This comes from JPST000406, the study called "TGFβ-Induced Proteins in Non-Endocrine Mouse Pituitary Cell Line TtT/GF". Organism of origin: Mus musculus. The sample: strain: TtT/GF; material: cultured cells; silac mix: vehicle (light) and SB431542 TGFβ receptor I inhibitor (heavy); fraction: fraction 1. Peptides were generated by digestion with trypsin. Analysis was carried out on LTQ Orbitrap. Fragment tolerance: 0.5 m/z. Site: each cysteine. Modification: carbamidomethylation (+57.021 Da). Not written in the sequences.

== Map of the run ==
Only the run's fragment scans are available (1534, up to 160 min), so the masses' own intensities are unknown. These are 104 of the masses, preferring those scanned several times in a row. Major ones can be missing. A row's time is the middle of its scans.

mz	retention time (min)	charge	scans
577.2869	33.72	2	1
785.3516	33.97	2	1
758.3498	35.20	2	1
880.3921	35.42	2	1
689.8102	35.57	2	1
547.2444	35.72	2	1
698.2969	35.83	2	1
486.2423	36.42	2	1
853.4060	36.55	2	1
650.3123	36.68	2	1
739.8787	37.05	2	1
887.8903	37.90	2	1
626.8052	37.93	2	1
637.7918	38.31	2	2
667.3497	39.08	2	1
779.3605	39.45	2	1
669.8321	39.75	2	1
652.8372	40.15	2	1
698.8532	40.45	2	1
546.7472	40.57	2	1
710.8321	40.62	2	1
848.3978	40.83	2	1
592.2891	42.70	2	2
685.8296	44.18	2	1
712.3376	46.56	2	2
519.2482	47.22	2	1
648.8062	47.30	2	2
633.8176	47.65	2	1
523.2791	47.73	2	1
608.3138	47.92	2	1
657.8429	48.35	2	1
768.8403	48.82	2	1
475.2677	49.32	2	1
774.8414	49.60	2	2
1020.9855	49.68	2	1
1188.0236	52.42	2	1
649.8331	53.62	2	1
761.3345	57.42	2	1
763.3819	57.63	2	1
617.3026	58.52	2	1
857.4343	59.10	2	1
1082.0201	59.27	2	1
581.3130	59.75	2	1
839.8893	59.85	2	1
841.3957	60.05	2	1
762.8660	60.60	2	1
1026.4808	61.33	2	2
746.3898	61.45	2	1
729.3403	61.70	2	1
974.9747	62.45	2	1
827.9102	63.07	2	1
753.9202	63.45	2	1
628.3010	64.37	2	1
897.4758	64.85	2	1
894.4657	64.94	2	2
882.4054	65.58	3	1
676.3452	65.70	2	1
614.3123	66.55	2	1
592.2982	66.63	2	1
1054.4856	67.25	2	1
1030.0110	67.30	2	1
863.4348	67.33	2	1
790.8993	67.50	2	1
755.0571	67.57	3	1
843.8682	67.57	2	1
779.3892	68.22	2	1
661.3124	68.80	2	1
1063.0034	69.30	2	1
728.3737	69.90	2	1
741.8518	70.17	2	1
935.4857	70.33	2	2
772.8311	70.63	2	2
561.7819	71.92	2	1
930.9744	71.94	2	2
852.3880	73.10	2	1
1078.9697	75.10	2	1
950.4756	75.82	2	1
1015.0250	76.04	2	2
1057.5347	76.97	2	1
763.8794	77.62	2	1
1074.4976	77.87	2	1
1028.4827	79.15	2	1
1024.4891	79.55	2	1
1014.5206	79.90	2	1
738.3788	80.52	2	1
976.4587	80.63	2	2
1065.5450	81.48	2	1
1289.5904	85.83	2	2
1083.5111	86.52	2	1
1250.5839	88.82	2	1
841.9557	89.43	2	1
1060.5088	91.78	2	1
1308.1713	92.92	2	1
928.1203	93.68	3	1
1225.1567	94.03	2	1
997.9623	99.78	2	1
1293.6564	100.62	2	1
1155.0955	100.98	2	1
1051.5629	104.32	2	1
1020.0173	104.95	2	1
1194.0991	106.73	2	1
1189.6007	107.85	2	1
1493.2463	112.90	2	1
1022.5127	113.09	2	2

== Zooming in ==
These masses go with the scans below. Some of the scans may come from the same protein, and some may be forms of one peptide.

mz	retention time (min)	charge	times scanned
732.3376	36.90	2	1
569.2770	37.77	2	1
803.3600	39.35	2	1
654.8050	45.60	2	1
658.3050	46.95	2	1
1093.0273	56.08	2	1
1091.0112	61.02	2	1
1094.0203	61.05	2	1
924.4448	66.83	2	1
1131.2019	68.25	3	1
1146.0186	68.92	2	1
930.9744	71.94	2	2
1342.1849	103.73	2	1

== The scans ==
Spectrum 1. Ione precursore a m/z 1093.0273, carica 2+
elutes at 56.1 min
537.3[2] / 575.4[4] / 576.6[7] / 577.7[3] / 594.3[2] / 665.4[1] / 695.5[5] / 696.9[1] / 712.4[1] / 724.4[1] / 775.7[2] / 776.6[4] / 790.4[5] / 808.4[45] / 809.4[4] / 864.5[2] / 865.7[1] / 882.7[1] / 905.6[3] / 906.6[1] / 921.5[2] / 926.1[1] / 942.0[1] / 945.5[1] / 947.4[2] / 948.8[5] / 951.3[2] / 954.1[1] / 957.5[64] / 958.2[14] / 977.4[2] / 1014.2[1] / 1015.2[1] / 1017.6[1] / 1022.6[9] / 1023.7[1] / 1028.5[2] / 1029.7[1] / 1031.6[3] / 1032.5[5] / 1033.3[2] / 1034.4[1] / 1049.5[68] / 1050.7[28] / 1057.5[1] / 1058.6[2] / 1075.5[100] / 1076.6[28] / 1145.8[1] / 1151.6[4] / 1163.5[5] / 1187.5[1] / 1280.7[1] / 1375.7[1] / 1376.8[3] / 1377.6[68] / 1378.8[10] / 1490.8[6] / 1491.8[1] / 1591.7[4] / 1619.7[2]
Likeliest peptide: VGDPPQTLPEEPMEVQGAER(+6) - high
Explained peaks:
695.5,b7+
790.4,b8-H2O+
808.4,b8+
809.4,b8+ M+1
905.6,b9+
906.6,b9+ M+1
957.5,y17++
1022.6,y9+
1023.7,y9+ M+1
1151.6,y10+
1163.5,b11+
1377.6,y12+
1378.8,y12+ M+1
1490.8,y13+
1491.8,y13+ M+1
1619.7,b15+

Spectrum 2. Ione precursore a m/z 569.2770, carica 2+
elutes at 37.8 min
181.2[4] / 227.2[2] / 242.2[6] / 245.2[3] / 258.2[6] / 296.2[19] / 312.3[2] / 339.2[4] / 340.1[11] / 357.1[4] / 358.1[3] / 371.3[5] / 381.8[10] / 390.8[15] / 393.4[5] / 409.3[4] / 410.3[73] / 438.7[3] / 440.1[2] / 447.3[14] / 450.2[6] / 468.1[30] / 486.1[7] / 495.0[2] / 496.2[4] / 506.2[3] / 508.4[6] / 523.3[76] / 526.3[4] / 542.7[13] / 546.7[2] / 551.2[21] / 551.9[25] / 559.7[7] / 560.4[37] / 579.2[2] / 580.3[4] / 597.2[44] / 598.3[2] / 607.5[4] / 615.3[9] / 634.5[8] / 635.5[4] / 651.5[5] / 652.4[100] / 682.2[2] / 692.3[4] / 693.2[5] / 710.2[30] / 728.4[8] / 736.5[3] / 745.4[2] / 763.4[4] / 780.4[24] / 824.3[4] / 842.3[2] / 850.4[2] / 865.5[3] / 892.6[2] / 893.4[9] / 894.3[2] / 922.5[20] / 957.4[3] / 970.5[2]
Likeliest peptide: EDLQELNDR(+6) - high
Explained peaks:
181.2,y1+
227.2,b2-H2O+
245.2,b2+
296.2,y2+
340.1,b3-H2O+
381.8,y6-H2O++
390.8,y6++
410.3,y3+
447.3,y7++
523.3,y4+
560.4,parent-H2O++
597.2,b5-H2O+
615.3,b5+
652.4,y5+
728.4,b6+
763.4,y6-NH3+
780.4,y6+
893.4,y7+
894.3,y7+ M+1
957.4,b8+

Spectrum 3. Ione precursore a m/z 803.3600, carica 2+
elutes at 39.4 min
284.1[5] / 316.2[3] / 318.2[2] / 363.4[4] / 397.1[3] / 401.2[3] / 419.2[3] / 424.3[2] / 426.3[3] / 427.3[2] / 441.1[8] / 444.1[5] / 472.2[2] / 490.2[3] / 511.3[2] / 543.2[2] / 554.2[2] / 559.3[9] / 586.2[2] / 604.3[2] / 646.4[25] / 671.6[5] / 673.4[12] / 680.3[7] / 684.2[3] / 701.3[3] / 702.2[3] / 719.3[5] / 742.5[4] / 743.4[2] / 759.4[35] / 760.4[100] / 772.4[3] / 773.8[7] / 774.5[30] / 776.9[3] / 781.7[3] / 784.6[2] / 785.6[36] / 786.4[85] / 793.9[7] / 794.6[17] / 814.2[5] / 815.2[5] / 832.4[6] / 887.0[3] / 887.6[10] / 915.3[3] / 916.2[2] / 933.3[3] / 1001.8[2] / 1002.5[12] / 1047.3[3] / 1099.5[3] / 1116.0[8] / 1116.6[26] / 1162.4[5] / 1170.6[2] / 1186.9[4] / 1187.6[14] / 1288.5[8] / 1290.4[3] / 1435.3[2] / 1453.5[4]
Likeliest peptide: MDATANDITNDQYK(+6) - high
Explained peaks:
316.2,y2+
318.2,b3+
401.2,b4-H2O+
419.2,b4+
426.3,y3-H2O+
472.2,b5-H2O+
490.2,b5+
559.3,y4+
586.2,b6-H2O+
604.3,b6+
673.4,y5+
680.3,y12++
701.3,b7-H2O+
702.2,b7-NH3+
719.3,b7+
774.5,y6+
794.6,parent-H2O++
814.2,b8-H2O+
832.4,b8+
887.6,y7+
915.3,b9-H2O+
933.3,b9+
1002.5,y8+
1047.3,b10+
1099.5,y9-NH3+
1116.6,y9+
1162.4,b11+
1170.6,y10-NH3+
1187.6,y10+
1290.4,b12+
1453.5,b13+

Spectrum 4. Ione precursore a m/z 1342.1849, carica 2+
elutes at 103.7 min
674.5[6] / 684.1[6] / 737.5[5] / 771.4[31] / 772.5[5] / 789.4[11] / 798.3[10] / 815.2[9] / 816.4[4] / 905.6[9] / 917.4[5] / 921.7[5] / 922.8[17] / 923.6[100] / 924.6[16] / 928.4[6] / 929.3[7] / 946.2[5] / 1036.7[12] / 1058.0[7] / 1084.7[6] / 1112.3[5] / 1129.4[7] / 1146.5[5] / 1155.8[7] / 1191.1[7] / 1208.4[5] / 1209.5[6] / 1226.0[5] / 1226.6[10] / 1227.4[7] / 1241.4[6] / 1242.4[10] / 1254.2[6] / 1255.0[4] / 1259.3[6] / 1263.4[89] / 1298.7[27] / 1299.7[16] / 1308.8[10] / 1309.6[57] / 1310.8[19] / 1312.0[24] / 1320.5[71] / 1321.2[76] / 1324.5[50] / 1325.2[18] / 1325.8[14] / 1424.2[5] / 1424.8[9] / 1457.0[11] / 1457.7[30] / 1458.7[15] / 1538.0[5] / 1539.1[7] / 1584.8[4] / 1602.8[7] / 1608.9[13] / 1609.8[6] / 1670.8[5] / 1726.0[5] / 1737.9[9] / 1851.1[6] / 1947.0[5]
Likeliest peptide: IPVTDEEQTNVPYIYAIGDILEGK(+6) - very low
Explained peaks:
737.5,y7+
921.7,y9+
1084.7,y10+
1208.4,b11-H2O+
1209.5,b11-NH3+
1226.6,b11+
1227.4,b11+ M+1
1457.7,y13+
1458.7,y13+ M+1
1670.8,y15+
1947.0,b17+

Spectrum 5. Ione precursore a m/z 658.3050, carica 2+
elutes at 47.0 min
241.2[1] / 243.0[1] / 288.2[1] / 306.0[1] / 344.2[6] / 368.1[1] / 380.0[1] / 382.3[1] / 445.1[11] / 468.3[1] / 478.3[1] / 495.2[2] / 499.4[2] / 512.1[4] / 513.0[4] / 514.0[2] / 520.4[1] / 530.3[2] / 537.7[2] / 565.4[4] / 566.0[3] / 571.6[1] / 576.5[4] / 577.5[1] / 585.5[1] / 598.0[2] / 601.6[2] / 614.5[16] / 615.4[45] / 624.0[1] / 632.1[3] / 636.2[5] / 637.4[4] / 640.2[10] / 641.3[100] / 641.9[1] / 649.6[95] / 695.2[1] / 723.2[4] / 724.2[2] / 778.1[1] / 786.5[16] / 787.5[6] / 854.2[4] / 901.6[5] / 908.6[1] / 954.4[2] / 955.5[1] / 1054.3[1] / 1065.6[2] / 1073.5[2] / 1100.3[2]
Likeliest peptide: QNGDDPLMTYR(+6) - high
Explained peaks:
344.2,y2+
445.1,y3+
512.1,b5-H2O+
576.5,y4+
577.5,y4+ M+1
649.6,parent-H2O++
786.5,y6+
787.5,y6+ M+1
901.6,y7+

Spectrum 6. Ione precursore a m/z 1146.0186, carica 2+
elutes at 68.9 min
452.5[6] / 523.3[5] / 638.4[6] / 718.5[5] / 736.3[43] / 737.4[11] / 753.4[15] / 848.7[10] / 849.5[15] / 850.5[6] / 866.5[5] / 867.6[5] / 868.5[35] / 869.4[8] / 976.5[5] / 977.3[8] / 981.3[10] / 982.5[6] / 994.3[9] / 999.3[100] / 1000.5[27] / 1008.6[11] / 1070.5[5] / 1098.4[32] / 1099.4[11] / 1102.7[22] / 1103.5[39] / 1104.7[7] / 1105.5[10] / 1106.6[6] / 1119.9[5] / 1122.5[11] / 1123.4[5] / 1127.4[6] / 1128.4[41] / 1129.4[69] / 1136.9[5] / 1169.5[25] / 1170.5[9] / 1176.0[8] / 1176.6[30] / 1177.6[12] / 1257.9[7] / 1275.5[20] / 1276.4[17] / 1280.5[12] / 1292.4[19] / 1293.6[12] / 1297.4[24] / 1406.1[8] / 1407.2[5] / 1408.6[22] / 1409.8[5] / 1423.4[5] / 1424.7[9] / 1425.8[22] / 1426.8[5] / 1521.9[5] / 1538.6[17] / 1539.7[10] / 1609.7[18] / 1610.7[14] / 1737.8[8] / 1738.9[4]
Likeliest peptide: QFYDQALQQAVMDDDANNAK(+6) - high
Explained peaks:
523.3,y5+
638.4,y6+
736.3,b6-NH3+ or y7-NH3+
753.4,y7+ or b6+
849.5,b7-NH3+
850.5,b7-NH3+ M+1
866.5,b7+
868.5,y8+
976.5,b8-H2O+
977.3,b8-NH3+
981.3,y9-H2O+
982.5,y9-H2O+ M+1
994.3,b8+
999.3,y9+
1000.5,y9+ M+1
1008.6,y18++
1098.4,y10+
1099.4,y10+ M+1
1105.5,b9-NH3+
1106.6,b9-NH3+ M+1
1122.5,b9+
1123.4,b9+ M+1
1136.9,parent-H2O++
1169.5,y11+
1170.5,y11+ M+1
1275.5,b11-NH3+
1276.4,b11-NH3+ M+1
1280.5,y12-NH3+
1292.4,b11+
1293.6,b11+ M+1
1297.4,y12+
1408.6,y13-NH3+
1409.8,y13-NH3+ M+1
1423.4,b12+
1425.8,y13+
1426.8,y13+ M+1
1538.6,y14+ or b13+
1609.7,y15+
1610.7,y15+ M+1
1737.8,y16+
1738.9,y16+ M+1

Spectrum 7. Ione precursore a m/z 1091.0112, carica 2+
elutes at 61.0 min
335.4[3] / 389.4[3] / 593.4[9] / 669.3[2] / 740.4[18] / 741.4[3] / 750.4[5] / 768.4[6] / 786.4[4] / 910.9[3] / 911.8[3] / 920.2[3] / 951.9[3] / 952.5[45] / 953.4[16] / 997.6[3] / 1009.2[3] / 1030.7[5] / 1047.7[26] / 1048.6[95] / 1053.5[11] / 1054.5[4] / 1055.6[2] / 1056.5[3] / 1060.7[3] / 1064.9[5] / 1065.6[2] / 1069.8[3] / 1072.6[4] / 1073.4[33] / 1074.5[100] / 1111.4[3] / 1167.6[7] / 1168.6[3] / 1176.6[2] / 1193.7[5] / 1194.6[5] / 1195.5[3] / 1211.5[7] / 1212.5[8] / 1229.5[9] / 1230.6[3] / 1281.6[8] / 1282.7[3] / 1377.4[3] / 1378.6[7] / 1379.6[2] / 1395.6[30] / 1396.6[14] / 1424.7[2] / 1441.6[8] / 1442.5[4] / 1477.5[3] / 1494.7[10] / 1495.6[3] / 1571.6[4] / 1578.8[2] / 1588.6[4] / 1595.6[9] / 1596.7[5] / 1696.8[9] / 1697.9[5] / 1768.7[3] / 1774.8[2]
Likeliest peptide: IGGDAATTVNNNTPDFGFGGQK - high
Explained peaks:
593.4,y6+
669.3,b8-H2O+
740.4,y7+
741.4,y7+ M+1
768.4,b9-H2O+
786.4,b9+
920.2,y18++
952.5,y9+
953.4,y9+ M+1
1053.5,y10+
1054.5,y10+ M+1
1167.6,y11+
1168.6,y11+ M+1
1211.5,b13-H2O+
1212.5,b13-NH3+
1229.5,b13+
1230.6,b13+ M+1
1281.6,y12+
1282.7,y12+ M+1
1378.6,y13-NH3+
1379.6,y13-NH3+ M+1
1395.6,y13+
1396.6,y13+ M+1
1424.7,b15-NH3+
1441.6,b15+
1442.5,b15+ M+1
1494.7,y14+
1495.6,y14+ M+1
1571.6,b16-NH3+
1578.8,y15-NH3+
1595.6,y15+
1596.7,y15+ M+1
1696.8,y16+
1697.9,y16+ M+1
1774.8,b18-H2O+

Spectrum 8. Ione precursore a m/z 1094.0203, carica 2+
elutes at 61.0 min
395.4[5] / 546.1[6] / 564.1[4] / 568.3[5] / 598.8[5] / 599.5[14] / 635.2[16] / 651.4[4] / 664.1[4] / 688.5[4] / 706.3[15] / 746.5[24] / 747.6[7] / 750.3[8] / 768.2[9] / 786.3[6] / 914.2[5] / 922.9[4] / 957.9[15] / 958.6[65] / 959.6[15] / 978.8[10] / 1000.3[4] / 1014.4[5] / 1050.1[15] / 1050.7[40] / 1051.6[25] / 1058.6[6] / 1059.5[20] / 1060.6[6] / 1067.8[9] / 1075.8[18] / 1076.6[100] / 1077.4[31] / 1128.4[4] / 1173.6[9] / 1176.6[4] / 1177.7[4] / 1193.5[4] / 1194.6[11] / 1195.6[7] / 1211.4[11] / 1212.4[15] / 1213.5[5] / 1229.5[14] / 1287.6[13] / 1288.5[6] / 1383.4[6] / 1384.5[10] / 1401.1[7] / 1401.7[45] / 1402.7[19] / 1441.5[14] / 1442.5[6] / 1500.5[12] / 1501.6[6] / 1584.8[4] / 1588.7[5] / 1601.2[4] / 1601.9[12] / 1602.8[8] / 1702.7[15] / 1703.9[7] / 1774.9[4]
Compared with scan 7, this peptide measures about 6.02 Da heavier. The peaks in common include scan 7's b9+, b13+ and b15+. Shifted by that mass: scan 7's y6+ to 599.5, y7+ to 746.5, y9+ to 958.6, y10+ to 1059.5, y11+ to 1173.6.
Likeliest peptide: IGGDAATTVNNNTPDFGFGGQK(+6) - high
Explained peaks:
395.4,y4+
568.3,b7-H2O+
599.5,y6+
746.5,y7+
747.6,y7+ M+1
768.2,b9-H2O+
786.3,b9+
922.9,y18++
958.6,y9+
959.6,y9+ M+1
1014.4,b11+
1059.5,y10+
1060.6,y10+ M+1
1128.4,b12+
1173.6,y11+
1211.4,b13-H2O+
1212.4,b13-NH3+
1213.5,b13-NH3+ M+1
1229.5,b13+
1287.6,y12+
1288.5,y12+ M+1
1384.5,y13-NH3+
1401.7,y13+
1402.7,y13+ M+1
1441.5,b15+
1442.5,b15+ M+1
1500.5,y14+
1501.6,y14+ M+1
1584.8,y15-NH3+
1588.7,b16+
1601.9,y15+
1602.8,y15+ M+1
1702.7,y16+
1703.9,y16+ M+1
1774.9,b18-H2O+

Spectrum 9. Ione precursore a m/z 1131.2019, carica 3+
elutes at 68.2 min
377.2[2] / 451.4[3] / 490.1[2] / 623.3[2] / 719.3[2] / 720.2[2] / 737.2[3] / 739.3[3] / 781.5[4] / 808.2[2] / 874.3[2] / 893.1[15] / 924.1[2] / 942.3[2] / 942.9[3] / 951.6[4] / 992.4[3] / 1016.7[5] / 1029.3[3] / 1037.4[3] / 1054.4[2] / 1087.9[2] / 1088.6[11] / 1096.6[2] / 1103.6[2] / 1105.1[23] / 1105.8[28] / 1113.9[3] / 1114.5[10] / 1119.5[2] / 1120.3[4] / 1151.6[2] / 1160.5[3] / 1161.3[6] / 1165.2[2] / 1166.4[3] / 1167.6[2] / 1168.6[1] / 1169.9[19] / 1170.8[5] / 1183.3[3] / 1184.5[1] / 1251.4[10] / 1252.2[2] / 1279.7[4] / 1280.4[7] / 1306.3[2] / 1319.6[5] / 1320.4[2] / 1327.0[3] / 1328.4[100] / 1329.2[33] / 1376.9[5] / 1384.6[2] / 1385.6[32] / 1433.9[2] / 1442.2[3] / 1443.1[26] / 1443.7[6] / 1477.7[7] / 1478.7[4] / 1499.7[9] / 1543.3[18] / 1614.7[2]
Likeliest peptide: CFSIDNPGYEPEVVAVHPGGDTVAVGGTDGNVR(+6) - high
Explained peaks:
451.4,y4+
623.3,b5+
719.3,b6-H2O+
720.2,b6-NH3+
739.3,y16++
781.5,y8+
808.2,y17++
893.1,y19++
951.6,y10+
1037.4,b9-NH3+
1054.4,b9+
1105.1,y23++
1151.6,y12+
1166.4,b10-NH3+
1167.6,b10-NH3+ M+1
1169.9,y24++
1183.3,b10+
1184.5,b10+ M+1
1251.4,y25++
1279.7,y26++
1306.3,b25++
1328.4,y27++
1385.6,y28++
1443.1,y29++
1477.7,y16+
1478.7,y16+ M+1
1499.7,b30++ or y30++
1614.7,y17+

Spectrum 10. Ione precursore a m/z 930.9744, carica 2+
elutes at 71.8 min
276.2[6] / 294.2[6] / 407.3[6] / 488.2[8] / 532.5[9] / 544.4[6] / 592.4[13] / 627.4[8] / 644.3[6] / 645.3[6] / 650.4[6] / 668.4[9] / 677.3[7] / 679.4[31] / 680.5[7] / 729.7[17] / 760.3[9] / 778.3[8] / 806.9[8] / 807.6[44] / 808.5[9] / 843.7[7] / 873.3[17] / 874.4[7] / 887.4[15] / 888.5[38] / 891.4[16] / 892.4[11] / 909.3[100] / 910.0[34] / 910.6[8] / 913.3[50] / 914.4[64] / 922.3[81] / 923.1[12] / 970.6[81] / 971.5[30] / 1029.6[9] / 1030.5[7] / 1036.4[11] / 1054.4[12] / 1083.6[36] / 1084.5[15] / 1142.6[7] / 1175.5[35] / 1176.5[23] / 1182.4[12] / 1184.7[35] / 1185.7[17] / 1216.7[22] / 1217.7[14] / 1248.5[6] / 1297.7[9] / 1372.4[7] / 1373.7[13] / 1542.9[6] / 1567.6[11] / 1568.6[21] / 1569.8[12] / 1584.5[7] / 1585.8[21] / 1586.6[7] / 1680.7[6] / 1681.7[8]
Likeliest peptide: FEDGDLTLYQSNAILR(+6) - high
Explained peaks:
276.2,y2-H2O+
294.2,y2+
407.3,y3+
592.4,y5+
677.3,b6+
679.4,y6+
680.5,y6+ M+1
760.3,b7-H2O+
778.3,b7+
807.6,y7+
808.5,y7+ M+1
873.3,b8-H2O+
891.4,b8+
892.4,b8+ M+1
922.3,parent-H2O++
970.6,y8+
971.5,y8+ M+1
1054.4,b9+
1083.6,y9+
1084.5,y9+ M+1
1182.4,b10+
1184.7,y10+
1185.7,y10+ M+1
1297.7,y11+
1567.6,b14+
1680.7,b15+

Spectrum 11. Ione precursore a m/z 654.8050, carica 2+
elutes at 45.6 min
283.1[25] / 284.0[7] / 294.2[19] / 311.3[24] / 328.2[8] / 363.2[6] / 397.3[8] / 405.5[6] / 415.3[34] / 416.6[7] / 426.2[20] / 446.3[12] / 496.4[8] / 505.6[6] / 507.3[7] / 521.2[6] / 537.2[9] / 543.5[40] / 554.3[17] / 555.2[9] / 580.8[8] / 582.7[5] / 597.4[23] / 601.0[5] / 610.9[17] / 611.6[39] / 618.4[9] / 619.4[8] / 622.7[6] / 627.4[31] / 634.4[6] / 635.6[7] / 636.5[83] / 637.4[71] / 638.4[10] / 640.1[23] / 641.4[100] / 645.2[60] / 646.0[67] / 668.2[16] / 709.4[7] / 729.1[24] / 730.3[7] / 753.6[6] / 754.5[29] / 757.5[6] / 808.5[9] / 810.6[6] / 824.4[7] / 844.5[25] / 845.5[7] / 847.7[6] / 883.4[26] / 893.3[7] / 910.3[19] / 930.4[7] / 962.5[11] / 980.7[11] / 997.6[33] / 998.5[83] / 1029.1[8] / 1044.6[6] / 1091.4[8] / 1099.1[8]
Likeliest peptide: YFDEISQDTGK(+6) - high
Explained peaks:
283.1,a2+
294.2,y3-NH3+ or b2-NH3+
311.3,y3+ or b2+
426.2,b3+ or y4+
537.2,b4-H2O+
554.3,y5+
641.4,y6+
646.0,parent-H2O++
668.2,b5+
754.5,y7+
883.4,b7+ or y8+
998.5,y9+

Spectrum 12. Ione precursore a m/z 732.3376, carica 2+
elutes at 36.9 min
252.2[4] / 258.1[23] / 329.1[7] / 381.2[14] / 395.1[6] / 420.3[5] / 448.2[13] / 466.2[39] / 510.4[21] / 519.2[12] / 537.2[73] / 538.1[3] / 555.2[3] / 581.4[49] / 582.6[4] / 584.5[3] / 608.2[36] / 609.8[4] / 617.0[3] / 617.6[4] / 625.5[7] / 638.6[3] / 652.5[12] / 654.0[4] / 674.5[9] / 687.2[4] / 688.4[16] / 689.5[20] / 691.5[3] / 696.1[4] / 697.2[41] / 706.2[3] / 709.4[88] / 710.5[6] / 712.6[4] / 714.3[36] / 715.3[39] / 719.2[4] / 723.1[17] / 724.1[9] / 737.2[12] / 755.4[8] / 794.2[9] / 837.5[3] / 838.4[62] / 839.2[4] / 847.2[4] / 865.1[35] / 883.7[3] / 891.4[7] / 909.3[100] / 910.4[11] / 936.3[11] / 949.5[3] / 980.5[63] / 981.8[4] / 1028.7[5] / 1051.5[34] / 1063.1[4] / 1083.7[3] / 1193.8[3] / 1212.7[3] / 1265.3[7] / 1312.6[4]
Likeliest peptide: EPGEAAAEGAAEEAR(+6) - high
Explained peaks:
252.2,y2+
381.2,y3+
395.1,b4-H2O+
466.2,b5-H2O+
510.4,y4+
537.2,b6-H2O+
538.1,b6-H2O+ M+1
555.2,b6+
581.4,y5+
582.6,y5+ M+1
652.5,y6+
691.5,y7-H2O+
709.4,y7+
710.5,y7+ M+1
723.1,parent-H2O++
737.2,b8-H2O+
755.4,b8+
794.2,b9-H2O+
838.4,y8+
891.4,y9-H2O+
909.3,y9+
910.4,y9+ M+1
936.3,b11-H2O+
980.5,y10+
1051.5,y11+
1212.7,b13+

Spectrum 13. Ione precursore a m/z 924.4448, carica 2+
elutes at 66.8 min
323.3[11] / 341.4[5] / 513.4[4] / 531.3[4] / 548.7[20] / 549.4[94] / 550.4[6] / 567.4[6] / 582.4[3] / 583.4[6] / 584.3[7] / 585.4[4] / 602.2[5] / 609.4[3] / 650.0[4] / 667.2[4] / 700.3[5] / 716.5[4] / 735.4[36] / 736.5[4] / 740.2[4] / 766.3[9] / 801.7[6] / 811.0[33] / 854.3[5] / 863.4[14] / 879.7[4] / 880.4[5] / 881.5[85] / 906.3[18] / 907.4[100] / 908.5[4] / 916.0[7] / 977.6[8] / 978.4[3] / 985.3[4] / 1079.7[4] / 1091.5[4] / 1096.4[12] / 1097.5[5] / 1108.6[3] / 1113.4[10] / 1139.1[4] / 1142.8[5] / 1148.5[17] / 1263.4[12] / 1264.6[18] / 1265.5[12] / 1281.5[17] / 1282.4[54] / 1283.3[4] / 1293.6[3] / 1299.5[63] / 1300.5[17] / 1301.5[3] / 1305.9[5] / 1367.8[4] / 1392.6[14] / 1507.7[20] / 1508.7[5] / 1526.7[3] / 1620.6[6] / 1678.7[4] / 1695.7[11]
Likeliest peptide: NLIDEDGNNQWPEGLK(+6) - high
Explained peaks:
323.3,y3+ or b3-H2O+
531.3,y5-H2O+
549.4,y5+
550.4,y5+ M+1
700.3,b6+
735.4,y6+
736.5,y6+ M+1
740.2,b7-NH3+
811.0,y14++
854.3,b8-NH3+
863.4,y7+
985.3,b9+
1091.5,y9+
1096.4,b10-NH3+
1097.5,b10-NH3+ M+1
1113.4,b10+
1148.5,y10+
1263.4,y11+
1281.5,b11-H2O+
1299.5,b11+
1300.5,b11+ M+1
1392.6,y12+
1507.7,y13+
1678.7,b15-NH3+
1695.7,b15+

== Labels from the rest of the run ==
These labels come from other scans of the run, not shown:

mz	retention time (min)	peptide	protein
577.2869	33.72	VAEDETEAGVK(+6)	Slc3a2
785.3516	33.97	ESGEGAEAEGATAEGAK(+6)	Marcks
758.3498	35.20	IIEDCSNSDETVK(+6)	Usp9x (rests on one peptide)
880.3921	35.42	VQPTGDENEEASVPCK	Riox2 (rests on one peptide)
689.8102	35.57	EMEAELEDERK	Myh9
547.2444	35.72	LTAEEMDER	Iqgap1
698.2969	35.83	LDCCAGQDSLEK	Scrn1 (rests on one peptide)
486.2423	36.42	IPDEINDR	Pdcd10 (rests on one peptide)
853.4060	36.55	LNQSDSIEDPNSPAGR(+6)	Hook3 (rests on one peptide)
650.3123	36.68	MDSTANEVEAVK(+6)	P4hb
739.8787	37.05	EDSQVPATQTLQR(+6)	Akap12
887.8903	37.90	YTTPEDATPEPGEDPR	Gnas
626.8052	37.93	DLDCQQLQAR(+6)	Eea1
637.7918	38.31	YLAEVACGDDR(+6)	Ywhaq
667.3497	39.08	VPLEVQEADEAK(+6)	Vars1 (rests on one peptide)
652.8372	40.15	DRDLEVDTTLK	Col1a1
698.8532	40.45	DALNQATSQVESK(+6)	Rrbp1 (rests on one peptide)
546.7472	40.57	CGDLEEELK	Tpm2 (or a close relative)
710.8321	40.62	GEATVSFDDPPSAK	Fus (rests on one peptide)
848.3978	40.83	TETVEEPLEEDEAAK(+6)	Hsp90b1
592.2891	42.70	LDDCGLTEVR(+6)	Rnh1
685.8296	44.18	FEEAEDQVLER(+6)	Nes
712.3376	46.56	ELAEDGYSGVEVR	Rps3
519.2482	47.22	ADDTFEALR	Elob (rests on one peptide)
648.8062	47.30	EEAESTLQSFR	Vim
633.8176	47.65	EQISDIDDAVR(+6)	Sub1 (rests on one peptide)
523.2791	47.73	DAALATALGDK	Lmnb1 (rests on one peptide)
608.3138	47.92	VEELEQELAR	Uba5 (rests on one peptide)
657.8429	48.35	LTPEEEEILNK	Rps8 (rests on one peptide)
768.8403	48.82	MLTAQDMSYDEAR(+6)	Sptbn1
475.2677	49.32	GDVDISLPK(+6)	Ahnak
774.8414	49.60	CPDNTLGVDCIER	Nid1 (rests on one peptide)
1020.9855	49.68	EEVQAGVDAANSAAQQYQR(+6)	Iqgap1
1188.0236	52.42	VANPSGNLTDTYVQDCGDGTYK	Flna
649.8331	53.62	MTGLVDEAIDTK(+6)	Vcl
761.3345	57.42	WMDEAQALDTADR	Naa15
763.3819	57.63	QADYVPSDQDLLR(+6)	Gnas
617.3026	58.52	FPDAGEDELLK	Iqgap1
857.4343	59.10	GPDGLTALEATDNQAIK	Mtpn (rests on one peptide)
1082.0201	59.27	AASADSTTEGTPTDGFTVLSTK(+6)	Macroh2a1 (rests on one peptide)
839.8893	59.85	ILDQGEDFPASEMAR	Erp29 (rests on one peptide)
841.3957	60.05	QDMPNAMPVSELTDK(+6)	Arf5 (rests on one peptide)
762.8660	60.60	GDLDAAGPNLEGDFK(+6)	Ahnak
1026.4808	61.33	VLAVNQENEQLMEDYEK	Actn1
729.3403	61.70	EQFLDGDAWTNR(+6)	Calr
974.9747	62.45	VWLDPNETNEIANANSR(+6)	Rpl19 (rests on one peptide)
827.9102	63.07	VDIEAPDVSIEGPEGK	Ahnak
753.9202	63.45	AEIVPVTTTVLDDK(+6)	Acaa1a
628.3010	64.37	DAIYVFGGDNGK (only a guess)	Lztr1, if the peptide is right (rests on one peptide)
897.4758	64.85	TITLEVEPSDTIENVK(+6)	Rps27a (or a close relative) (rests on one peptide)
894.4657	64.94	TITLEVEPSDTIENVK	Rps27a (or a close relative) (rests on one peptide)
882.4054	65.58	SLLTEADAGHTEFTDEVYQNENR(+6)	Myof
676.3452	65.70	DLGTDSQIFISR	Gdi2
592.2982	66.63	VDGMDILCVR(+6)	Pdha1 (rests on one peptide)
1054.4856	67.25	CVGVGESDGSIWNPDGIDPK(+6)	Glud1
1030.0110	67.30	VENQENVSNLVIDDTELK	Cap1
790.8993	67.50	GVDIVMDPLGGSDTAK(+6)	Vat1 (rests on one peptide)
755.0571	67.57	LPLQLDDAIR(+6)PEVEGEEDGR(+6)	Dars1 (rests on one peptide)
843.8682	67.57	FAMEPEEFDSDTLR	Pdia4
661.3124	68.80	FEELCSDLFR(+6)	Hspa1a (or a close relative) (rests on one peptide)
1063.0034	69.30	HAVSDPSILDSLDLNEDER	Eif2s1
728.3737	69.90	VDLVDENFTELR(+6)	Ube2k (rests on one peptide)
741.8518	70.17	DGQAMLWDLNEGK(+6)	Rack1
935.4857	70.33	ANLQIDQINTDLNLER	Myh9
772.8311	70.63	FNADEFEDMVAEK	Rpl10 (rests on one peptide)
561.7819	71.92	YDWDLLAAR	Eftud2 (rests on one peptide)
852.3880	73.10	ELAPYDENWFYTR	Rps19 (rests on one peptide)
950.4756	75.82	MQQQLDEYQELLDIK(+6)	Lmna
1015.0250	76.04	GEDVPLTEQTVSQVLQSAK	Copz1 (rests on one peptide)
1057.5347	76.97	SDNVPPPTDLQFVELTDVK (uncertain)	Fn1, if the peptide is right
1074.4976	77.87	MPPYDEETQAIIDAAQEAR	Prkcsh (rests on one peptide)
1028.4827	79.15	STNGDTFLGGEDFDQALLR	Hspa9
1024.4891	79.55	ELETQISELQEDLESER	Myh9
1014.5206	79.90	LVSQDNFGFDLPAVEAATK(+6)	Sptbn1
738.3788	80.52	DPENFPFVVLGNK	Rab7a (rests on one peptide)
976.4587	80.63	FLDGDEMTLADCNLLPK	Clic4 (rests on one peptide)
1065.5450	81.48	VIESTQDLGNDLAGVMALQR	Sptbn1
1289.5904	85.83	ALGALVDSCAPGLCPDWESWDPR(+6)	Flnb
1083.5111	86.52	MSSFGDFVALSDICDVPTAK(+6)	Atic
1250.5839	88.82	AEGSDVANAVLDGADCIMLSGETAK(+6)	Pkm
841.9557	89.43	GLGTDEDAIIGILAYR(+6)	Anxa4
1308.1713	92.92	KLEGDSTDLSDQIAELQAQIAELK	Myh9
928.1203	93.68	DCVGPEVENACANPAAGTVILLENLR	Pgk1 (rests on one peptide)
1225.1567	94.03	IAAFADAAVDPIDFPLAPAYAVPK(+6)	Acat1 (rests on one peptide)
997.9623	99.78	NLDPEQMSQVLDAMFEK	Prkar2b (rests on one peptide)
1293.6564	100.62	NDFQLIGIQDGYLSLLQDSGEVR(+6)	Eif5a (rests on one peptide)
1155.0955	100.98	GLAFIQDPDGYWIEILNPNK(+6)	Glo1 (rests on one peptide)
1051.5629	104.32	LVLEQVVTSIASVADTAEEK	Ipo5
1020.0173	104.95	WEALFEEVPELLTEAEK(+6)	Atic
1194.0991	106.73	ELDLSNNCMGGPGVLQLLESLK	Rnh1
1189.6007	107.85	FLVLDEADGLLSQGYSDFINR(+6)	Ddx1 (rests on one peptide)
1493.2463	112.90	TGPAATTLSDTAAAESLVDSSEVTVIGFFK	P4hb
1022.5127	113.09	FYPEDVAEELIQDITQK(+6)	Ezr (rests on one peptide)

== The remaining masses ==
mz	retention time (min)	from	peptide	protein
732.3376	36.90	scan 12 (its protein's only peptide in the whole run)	EPGEAAAEGAAEEAR(+6)	Acbd3 (rests on one peptide)
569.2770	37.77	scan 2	EDLQELNDR(+6)	Lmna
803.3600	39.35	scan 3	MDATANDITNDQYK(+6)	Pdia4
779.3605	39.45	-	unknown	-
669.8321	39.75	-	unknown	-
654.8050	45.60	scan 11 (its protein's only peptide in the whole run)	YFDEISQDTGK(+6)	Etf1 (rests on one peptide)
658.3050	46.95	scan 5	QNGDDPLMTYR(+6)	Lmna
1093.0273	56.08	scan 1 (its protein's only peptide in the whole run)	VGDPPQTLPEEPMEVQGAER(+6)	Bag6 (rests on one peptide)
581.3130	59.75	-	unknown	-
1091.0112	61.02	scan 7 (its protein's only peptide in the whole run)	IGGDAATTVNNNTPDFGFGGQK	Khsrp (rests on one peptide)
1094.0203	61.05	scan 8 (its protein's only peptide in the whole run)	IGGDAATTVNNNTPDFGFGGQK(+6)	Khsrp (rests on one peptide)
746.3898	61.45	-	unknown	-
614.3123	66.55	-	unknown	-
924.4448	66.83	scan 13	NLIDEDGNNQWPEGLK(+6)	Ipo5
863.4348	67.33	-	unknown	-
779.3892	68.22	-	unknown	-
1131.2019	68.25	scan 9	CFSIDNPGYEPEVVAVHPGGDTVAVGGTDGNVR(+6)	Wdr1
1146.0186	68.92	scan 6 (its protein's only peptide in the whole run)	QFYDQALQQAVMDDDANNAK(+6)	Cd81 (rests on one peptide)
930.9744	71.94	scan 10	FEDGDLTLYQSNAILR(+6)	Gstp1 (or a close relative)
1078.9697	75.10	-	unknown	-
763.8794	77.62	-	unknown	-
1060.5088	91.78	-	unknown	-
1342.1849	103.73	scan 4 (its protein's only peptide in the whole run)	IPVTDEEQTNVPYIYAIGDILEGK(+6) (only a guess)	Txnrd1, if the peptide is right (rests on one peptide)

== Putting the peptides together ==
- Scans 2 and 5: 2 peptides of Prelamin-A/C (Lmna, P48678). These scans cover residues 33-41 and 472-482 of its 665 residues.